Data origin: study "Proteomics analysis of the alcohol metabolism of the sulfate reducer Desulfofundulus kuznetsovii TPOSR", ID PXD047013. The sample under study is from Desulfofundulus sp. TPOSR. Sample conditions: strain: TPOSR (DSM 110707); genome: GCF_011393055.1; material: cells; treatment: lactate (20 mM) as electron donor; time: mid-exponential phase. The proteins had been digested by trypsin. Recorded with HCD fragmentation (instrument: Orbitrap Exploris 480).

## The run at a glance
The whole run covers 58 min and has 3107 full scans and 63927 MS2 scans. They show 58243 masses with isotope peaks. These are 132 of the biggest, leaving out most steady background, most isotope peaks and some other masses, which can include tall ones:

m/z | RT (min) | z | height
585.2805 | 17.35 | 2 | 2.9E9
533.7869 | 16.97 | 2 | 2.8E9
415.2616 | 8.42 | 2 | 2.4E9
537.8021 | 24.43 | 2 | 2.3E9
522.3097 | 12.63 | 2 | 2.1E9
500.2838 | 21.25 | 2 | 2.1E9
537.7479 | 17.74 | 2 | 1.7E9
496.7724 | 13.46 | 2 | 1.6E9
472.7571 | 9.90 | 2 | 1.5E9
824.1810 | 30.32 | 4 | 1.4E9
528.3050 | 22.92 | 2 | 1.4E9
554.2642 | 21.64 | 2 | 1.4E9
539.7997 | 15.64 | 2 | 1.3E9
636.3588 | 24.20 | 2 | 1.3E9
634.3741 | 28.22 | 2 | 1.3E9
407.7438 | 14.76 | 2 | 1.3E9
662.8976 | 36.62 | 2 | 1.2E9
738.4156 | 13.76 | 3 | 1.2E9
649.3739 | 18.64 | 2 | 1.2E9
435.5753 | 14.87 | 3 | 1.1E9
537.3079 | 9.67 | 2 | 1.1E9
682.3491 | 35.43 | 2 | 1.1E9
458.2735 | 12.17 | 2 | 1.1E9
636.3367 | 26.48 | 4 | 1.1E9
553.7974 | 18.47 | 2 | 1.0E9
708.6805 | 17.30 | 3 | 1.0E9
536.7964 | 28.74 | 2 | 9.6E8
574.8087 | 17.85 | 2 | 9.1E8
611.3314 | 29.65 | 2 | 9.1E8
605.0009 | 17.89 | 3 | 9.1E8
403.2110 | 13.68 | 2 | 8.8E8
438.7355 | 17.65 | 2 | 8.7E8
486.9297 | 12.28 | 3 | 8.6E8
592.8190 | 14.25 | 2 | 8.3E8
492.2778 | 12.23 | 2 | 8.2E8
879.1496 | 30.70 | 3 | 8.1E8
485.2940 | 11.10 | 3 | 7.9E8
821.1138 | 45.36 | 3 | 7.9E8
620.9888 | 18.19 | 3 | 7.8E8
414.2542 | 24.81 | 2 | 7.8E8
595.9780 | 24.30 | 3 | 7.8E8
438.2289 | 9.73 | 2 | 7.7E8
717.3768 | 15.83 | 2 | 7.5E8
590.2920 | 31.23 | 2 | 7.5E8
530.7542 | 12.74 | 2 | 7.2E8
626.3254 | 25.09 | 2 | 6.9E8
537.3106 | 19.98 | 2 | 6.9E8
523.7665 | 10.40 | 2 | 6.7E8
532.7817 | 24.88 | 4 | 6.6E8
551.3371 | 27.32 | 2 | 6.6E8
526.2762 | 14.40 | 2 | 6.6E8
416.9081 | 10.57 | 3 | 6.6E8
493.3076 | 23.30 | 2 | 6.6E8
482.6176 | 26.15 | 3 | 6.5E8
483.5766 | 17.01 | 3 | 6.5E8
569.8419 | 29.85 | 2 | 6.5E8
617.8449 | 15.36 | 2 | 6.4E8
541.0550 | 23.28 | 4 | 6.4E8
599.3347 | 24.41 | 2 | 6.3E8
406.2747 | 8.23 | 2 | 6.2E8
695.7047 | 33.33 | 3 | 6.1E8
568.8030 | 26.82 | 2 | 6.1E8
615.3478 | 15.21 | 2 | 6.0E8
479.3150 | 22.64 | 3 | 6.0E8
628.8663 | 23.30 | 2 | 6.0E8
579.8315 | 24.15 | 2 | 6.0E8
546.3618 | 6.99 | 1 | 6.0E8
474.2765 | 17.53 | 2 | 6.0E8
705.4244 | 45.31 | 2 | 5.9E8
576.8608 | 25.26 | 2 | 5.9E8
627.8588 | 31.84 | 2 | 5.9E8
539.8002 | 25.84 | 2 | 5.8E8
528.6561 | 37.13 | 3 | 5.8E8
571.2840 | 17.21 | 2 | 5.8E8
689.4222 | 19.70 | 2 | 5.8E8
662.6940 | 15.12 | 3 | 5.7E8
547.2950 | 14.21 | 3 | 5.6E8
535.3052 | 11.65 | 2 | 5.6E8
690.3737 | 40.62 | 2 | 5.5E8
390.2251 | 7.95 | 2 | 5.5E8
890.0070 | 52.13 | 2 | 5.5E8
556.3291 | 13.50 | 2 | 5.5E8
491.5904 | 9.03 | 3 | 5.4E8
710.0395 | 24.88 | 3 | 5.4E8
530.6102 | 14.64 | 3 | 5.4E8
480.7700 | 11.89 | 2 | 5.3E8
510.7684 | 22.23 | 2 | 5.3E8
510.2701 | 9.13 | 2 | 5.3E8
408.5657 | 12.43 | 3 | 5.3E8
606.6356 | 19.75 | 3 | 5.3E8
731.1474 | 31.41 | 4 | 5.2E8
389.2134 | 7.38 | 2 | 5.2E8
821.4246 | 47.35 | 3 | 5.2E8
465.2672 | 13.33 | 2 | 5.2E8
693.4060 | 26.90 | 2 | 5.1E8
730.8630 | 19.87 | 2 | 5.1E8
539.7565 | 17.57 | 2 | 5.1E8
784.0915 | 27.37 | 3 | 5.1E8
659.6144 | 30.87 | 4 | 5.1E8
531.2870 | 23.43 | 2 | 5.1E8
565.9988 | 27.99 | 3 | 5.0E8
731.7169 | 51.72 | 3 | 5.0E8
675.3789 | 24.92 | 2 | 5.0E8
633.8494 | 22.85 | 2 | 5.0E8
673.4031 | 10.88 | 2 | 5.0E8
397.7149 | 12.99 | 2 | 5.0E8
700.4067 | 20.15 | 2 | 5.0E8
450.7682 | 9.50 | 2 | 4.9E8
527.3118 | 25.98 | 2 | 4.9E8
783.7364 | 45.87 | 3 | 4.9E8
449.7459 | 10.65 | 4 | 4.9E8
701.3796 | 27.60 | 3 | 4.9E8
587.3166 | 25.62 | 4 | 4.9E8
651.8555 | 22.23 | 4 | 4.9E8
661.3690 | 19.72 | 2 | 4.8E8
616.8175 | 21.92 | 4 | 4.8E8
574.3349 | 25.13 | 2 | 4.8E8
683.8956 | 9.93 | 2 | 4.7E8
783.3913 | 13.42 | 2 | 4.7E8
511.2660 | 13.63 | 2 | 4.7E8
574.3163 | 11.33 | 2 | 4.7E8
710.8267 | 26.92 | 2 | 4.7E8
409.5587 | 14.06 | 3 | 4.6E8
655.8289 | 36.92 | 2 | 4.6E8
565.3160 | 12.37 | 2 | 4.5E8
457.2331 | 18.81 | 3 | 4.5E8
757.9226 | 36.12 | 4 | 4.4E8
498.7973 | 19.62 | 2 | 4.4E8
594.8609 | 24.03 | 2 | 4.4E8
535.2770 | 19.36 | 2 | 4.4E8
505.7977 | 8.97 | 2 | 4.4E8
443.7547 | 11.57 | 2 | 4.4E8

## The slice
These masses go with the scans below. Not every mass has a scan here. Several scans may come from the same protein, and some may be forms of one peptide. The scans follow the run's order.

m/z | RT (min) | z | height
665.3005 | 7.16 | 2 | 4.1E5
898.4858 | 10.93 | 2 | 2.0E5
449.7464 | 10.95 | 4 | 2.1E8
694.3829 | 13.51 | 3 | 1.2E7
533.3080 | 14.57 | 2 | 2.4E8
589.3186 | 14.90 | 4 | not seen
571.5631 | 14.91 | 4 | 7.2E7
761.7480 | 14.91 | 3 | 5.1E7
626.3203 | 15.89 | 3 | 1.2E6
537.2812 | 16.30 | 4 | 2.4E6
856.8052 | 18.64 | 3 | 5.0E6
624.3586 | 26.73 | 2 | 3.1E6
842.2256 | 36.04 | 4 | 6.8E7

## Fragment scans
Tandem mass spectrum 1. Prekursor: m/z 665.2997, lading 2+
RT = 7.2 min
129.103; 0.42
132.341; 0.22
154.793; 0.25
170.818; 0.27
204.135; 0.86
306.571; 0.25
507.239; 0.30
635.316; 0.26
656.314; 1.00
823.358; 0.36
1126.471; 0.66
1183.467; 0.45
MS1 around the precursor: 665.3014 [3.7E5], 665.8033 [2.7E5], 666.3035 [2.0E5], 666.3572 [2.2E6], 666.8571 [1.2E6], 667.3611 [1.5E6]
Candidates:
#1 SGREETYSSEGK (probable, 90%)
Annotation: [(129.103, "y1-H2O"), (204.135, "y2"), (507.239, "y5"), (823.358, "b7"), (1126.471, "b10"), (1183.467, "b11")]

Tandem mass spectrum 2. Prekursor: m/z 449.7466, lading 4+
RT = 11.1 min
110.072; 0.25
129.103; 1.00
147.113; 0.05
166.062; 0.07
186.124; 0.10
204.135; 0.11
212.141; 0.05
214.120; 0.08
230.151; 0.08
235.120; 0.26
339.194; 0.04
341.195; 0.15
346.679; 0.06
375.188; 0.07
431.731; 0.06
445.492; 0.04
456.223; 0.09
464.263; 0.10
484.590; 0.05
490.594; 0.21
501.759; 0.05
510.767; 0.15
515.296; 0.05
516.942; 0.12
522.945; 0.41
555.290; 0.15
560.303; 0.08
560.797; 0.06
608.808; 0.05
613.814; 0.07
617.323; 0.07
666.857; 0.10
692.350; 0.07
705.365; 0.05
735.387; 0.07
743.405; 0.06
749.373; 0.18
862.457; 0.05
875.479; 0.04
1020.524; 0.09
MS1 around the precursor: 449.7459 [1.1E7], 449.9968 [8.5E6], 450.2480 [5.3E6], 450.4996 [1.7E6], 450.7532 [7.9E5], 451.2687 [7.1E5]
Candidates:
#1 TKPHVNVGTIGHVDHGK (confident, 99%)
Annotation: [(110.072, "imm H"), (129.103, "y1-H2O"), (147.113, "y1"), (186.124, "y2-H2O"), (204.135, "y2"), (212.141, "b2-H2O"), (214.120, "internal VN"), (230.151, "b2"), (235.120, "internal PH"), (339.194, "b6^2+"), (341.195, "y3"), (346.679, "y6^2+"), (375.188, "y7^2+"), (431.731, "y8^2+"), (445.492, "precursor-NH3^4+"), (456.223, "y4"), (464.263, "b4"), (490.594, "y14^3+"), (501.759, "y10-H2O^2+"), (510.767, "y10^2+"), (515.296, "b10-H2O^2+"), (522.945, "y15^3+"), (555.290, "y5"), (560.303, "y11^2+"), (608.808, "y12-NH3^2+"), (617.323, "y12^2+"), (666.857, "y13^2+"), (692.350, "y6"), (735.387, "y14^2+"), (749.373, "y7"), (862.457, "y8"), (1020.524, "y10")]

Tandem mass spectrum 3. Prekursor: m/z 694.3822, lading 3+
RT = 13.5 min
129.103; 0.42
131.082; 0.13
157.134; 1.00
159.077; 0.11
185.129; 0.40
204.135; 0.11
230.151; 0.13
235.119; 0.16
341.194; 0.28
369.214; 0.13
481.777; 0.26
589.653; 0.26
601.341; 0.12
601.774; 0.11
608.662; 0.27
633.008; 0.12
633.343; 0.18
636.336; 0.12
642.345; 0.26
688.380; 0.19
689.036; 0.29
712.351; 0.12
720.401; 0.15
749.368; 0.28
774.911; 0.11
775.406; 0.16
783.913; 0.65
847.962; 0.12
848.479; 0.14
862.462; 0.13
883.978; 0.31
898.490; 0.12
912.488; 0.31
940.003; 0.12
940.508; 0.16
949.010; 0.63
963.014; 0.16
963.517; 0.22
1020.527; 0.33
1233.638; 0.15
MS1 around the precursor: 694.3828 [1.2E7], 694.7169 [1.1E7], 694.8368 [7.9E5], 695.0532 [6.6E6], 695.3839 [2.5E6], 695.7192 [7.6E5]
Against scan 2, the neutral mass is about 285.17 Da heavier. Shared peaks include scan 2's y2, y3, y7, y8 and y10.
Candidates:
#1 ERTKPHVNVGTIGHVDHGK (probable, 90%)
Annotation: [(129.103, "y1-H2O"), (204.135, "y2"), (341.194, "y3"), (688.380, "precursor-H2O^3+"), (749.368, "y7"), (774.911, "y15-H2O^2+"), (775.406, "y15-NH3^2+"), (783.913, "y15^2+"), (847.962, "y16^2+"), (848.479, "b7"), (862.462, "y8"), (898.490, "y17^2+"), (963.517, "y9"), (1020.527, "y10"), (1233.638, "y12")]

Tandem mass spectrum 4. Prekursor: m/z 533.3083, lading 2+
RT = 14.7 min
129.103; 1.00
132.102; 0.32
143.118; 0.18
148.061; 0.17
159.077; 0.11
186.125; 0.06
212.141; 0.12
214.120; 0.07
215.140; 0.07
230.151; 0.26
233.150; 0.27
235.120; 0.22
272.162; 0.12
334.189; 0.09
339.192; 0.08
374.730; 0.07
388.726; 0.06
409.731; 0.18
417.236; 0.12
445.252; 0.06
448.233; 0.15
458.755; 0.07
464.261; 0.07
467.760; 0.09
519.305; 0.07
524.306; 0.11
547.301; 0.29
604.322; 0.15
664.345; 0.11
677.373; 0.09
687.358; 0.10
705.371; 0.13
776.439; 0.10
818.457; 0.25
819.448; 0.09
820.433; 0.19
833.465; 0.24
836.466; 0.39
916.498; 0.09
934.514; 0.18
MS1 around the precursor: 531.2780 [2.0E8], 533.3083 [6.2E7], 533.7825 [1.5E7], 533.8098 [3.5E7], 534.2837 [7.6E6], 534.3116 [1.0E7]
Against scan 2, this peptide measures about 730.36 Da lighter. The peaks in common include that scan's b2, b4 and b6^2+. Moved by the same mass: scan 2's y8 to 132.102 (y1 here).
Candidates:
#1 TKPHVNVGTI (confident, 99%)
Annotation: [(132.102, "y1"), (159.077, "internal GT"), (186.125, "internal VN-CO"), (212.141, "b2-H2O"), (214.120, "internal VN"), (215.140, "y2-H2O"), (230.151, "b2"), (233.150, "y2"), (235.120, "internal PH"), (272.162, "y3-H2O"), (334.189, "internal PHV"), (339.192, "b6^2+"), (388.726, "b7^2+"), (409.731, "y8-H2O^2+"), (417.236, "b8^2+"), (448.233, "internal PHVN"), (458.755, "b9-H2O^2+"), (464.261, "b4"), (467.760, "b9^2+"), (524.306, "precursor-H2O^2+"), (547.301, "internal PHVNV"), (604.322, "internal PHVNVG"), (677.373, "b6"), (776.439, "b7"), (818.457, "y8-H2O"), (833.465, "b8"), (836.466, "y8"), (916.498, "b9-H2O"), (934.514, "b9")]

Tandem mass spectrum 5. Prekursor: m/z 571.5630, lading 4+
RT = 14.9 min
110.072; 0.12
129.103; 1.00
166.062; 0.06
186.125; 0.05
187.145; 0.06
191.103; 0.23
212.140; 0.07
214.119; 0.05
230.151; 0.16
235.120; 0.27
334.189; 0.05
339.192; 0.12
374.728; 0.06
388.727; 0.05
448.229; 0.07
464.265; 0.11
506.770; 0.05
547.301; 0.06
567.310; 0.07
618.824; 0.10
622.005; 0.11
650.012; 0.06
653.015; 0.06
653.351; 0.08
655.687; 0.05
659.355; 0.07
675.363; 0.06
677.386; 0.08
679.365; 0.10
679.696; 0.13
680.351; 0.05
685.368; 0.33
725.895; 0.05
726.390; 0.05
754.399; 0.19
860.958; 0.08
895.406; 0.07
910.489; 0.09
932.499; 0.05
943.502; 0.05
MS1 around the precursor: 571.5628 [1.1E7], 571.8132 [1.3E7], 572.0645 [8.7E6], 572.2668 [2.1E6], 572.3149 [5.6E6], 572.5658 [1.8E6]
Compared with scan 2, this peptide measures about 487.27 Da heavier. Recurring here: scan 2's b2, b4 and b6^2+. Shifted by that mass, divided by the ion's charge: that scan's y7^2+ to 618.824 (y12^2+ here), y8^2+ to 675.363 (y13^2+ here), y10^2+ to 754.399 (y15^2+ here), y12^2+ to 860.958 (y17^2+ here), y13^2+ to 910.489 (y18^2+ here).
Candidates:
#1 TKPHVNVGTIGHVDHGKTTLTA (confident, 99%)
Annotation: [(110.072, "imm H"), (186.125, "internal GK"), (191.103, "y2"), (212.140, "b2-H2O"), (214.119, "internal VN"), (230.151, "b2"), (235.120, "internal PH"), (334.189, "internal PHV"), (339.192, "b6^2+"), (388.727, "b7^2+"), (464.265, "b4"), (547.301, "internal PHVNV"), (567.310, "precursor-NH3^4+"), (618.824, "y12^2+"), (653.015, "y19^3+"), (653.351, "y19^3+ 13C"), (675.363, "y13^2+"), (685.368, "y20^3+"), (725.895, "y14^2+"), (754.399, "y15^2+"), (860.958, "y17^2+"), (910.489, "y18^2+")]

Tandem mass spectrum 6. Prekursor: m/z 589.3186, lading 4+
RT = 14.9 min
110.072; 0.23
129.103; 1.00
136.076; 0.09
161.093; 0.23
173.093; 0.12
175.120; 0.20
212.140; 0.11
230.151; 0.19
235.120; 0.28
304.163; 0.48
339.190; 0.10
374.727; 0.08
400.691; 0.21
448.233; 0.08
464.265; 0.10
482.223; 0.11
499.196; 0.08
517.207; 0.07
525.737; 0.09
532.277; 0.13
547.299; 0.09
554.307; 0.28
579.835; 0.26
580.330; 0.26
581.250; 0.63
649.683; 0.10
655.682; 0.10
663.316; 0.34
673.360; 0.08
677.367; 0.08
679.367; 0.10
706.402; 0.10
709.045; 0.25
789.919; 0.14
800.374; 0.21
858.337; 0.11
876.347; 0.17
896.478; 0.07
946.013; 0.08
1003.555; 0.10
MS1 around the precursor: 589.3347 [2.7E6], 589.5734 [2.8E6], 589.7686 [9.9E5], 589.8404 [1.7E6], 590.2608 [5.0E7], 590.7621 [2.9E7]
Compared with scan 5, this peptide measures about 71.02 Da heavier. The peaks in common include that scan's b2, b4 and b6^2+. Shifted by that mass, divided by the ion's charge: scan 5's y15^2+ to 789.919 (y16^2+ here), y17^2+ to 896.478 (y18^2+ here), y18^2+ to 946.013 (y19^2+ here), y20^3+ to 709.045 (y21^3+ here).
Candidates:
#1 TKPHVNVGTIGHVDHGKTTLTAA (probable, 85%)
#2 none of these (unlikely, 15%)
Annotation: [(110.072, "imm H"), (161.093, "y2"), (212.140, "b2-H2O"), (230.151, "b2"), (339.190, "b6^2+"), (448.233, "internal PHVN"), (464.265, "b4"), (547.299, "internal PHVNV"), (677.367, "b6"), (709.045, "y21^3+"), (789.919, "y16^2+"), (896.478, "y18^2+"), (946.013, "y19^2+")]

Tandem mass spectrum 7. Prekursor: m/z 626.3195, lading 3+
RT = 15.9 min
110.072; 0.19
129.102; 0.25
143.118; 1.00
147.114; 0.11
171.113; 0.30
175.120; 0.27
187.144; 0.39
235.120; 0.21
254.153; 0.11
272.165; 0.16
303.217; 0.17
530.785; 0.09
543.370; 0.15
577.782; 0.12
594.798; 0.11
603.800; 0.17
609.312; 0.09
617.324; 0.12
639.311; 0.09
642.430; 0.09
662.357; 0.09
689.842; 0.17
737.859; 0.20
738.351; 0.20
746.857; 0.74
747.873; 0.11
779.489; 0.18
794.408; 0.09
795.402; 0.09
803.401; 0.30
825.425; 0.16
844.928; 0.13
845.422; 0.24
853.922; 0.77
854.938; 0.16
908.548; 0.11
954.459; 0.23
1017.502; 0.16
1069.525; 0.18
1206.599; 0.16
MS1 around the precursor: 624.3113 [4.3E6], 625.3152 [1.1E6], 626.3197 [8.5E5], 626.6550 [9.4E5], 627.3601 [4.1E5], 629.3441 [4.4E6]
Candidates:
#1 GITINTAH(ox)VEYETEKR (possible, 40%)
#2 none of these (possible, 60%)
Annotation: [(110.072, "imm H"), (143.118, "a2"), (171.113, "b2"), (175.120, "y1"), (254.153, "b3-H2O"), (272.165, "b3"), (303.217, "y2"), (594.798, "y9-H2O^2+"), (603.800, "y9^2+"), (639.311, "y10^2+"), (662.357, "y5"), (689.842, "y11^2+"), (737.859, "y12-H2O^2+"), (738.351, "y12-NH3^2+"), (746.857, "y12^2+"), (794.408, "y13-H2O^2+"), (803.401, "y13^2+"), (825.425, "y6"), (844.928, "y14-H2O^2+"), (845.422, "y14-NH3^2+"), (853.922, "y14^2+"), (954.459, "y7"), (1206.599, "y9")]

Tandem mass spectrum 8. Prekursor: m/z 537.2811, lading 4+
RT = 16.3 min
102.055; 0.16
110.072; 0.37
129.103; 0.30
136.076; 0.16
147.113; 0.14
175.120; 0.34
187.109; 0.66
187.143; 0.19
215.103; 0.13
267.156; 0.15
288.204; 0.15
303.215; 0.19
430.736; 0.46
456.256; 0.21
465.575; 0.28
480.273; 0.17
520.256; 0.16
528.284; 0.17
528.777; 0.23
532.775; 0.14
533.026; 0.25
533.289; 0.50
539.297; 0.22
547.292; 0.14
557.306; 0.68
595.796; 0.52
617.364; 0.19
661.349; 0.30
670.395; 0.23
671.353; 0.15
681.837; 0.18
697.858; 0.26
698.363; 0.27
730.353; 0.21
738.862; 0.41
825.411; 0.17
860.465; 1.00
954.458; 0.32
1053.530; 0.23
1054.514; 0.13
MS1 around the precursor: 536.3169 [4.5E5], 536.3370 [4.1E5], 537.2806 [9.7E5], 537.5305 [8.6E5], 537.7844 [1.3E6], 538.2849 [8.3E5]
Candidates:
#1 ERGITINTAHVEYETEKR (confident, 99%)
Annotation: [(102.055, "a1"), (110.072, "imm H"), (136.076, "imm Y"), (175.120, "y1"), (267.156, "y4^2+"), (303.215, "y2"), (456.256, "b4"), (532.775, "precursor-H2O^4+"), (533.026, "precursor-NH3^4+"), (539.297, "b5-H2O"), (547.292, "b10^2+"), (557.306, "b5"), (595.796, "y9^2+"), (661.349, "b12^2+"), (670.395, "b6"), (681.837, "y11^2+"), (730.353, "y12-NH3^2+"), (738.862, "y12^2+"), (825.411, "y6"), (954.458, "y7"), (1053.530, "y8")]

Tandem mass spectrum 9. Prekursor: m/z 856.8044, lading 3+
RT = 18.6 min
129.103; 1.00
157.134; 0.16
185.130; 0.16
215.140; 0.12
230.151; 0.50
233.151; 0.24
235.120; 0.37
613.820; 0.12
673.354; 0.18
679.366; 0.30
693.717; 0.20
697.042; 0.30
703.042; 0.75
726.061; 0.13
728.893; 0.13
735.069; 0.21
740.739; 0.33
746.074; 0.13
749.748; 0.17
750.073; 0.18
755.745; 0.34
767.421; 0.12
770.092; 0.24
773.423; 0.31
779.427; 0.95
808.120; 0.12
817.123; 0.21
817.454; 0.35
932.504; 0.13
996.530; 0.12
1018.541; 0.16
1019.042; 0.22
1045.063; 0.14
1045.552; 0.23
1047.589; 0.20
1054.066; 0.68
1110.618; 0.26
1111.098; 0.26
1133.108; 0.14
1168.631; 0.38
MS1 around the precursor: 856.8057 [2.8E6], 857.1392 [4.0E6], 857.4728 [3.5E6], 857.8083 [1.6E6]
Candidates:
#1 TKPHVNVGTIGHVDHGKTTLTAAIT (possible, 60%)
#2 none of these (possible, 40%)
Annotation: [(215.140, "y2-H2O"), (230.151, "b2"), (233.151, "y2"), (1047.589, "b10"), (1133.108, "b22^2+"), (1168.631, "b23^2+")]

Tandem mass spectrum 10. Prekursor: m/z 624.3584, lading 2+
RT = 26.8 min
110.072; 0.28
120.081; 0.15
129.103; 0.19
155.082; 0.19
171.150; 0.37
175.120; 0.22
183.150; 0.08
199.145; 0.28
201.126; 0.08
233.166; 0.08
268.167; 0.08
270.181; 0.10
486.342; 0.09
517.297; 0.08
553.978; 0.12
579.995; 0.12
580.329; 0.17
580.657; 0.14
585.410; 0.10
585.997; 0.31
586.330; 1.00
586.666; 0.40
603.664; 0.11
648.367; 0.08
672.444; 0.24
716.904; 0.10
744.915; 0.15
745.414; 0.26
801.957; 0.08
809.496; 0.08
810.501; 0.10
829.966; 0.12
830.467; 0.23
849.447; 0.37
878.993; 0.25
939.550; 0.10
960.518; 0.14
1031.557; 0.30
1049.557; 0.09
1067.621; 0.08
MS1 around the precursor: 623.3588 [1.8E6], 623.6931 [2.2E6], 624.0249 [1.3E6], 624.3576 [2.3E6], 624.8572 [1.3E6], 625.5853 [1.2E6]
Candidates: no confident match

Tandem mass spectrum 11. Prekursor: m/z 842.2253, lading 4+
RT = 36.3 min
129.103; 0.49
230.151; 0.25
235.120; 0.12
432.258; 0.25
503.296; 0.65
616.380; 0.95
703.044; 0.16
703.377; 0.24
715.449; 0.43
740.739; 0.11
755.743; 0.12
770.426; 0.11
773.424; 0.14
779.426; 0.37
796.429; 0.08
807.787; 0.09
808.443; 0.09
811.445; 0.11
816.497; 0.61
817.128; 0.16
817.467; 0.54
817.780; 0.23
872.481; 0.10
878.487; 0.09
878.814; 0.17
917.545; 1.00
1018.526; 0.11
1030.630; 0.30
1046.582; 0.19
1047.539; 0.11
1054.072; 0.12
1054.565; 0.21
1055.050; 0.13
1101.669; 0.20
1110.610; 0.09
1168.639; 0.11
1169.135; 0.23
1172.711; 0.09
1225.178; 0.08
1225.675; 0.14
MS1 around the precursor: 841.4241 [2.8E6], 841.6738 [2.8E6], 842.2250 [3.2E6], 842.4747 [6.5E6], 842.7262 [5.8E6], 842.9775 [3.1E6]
Candidates:
#1 TKPHVNVGTIGHVDHGKTTLTAAITTVLAT(fo)VGK (possible, 40%)
#2 none of these (possible, 60%)
Annotation: [(129.103, "y1-H2O"), (230.151, "b2"), (432.258, "y4"), (503.296, "y5"), (616.380, "y6"), (715.449, "y7"), (755.743, "b22^3+"), (779.426, "b23^3+"), (811.445, "y24^3+"), (816.497, "y8"), (817.128, "b24^3+"), (917.545, "y9"), (1030.630, "y10"), (1054.072, "y21-H2O^2+"), (1054.565, "y21-NH3^2+"), (1101.669, "y11"), (1168.639, "b23^2+"), (1169.135, "b23^2+ 13C"), (1172.711, "y12"), (1225.178, "b24^2+"), (1225.675, "b24^2+ 13C")]

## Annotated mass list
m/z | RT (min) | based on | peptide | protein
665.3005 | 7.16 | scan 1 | SGREETYSSEGK | Carboxyl-terminal processing protease (A0A1M6C2D3)
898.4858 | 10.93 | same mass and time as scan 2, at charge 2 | TKPHVNVGTIGHVDHGK | tuf
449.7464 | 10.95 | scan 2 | TKPHVNVGTIGHVDHGK | tuf
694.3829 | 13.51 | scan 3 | ERTKPHVNVGTIGHVDHGK | tuf
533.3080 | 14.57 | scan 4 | TKPHVNVGTI | tuf
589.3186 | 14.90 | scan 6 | TKPHVNVGTIGHVDHGKTTLTAA | tuf
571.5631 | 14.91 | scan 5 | TKPHVNVGTIGHVDHGKTTLTA | tuf
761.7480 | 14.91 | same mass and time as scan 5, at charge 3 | TKPHVNVGTIGHVDHGKTTLTA | tuf
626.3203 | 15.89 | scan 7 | GITINTAH(ox)VEYETEKR (only a guess) | tuf, if the peptide is right
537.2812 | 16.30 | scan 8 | ERGITINTAHVEYETEKR | tuf
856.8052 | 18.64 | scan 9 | TKPHVNVGTIGHVDHGKTTLTAAIT (uncertain) | tuf, if the peptide is right
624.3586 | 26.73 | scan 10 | unknown | -
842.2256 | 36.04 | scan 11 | TKPHVNVGTIGHVDHGKTTLTAAITTVLAT(fo)VGK (only a guess) | tuf, if the peptide is right

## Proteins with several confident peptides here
- Scans 2, 3, 4, 5, 6 and 8: 6 peptides of Elongation factor Tu (tuf, A0A1M6M036, Desulfofundulus thermosubterraneus). These scans cover residues 7-31 and 58-75 of its 400 residues. Scans 7, 9 and 11 may belong here too.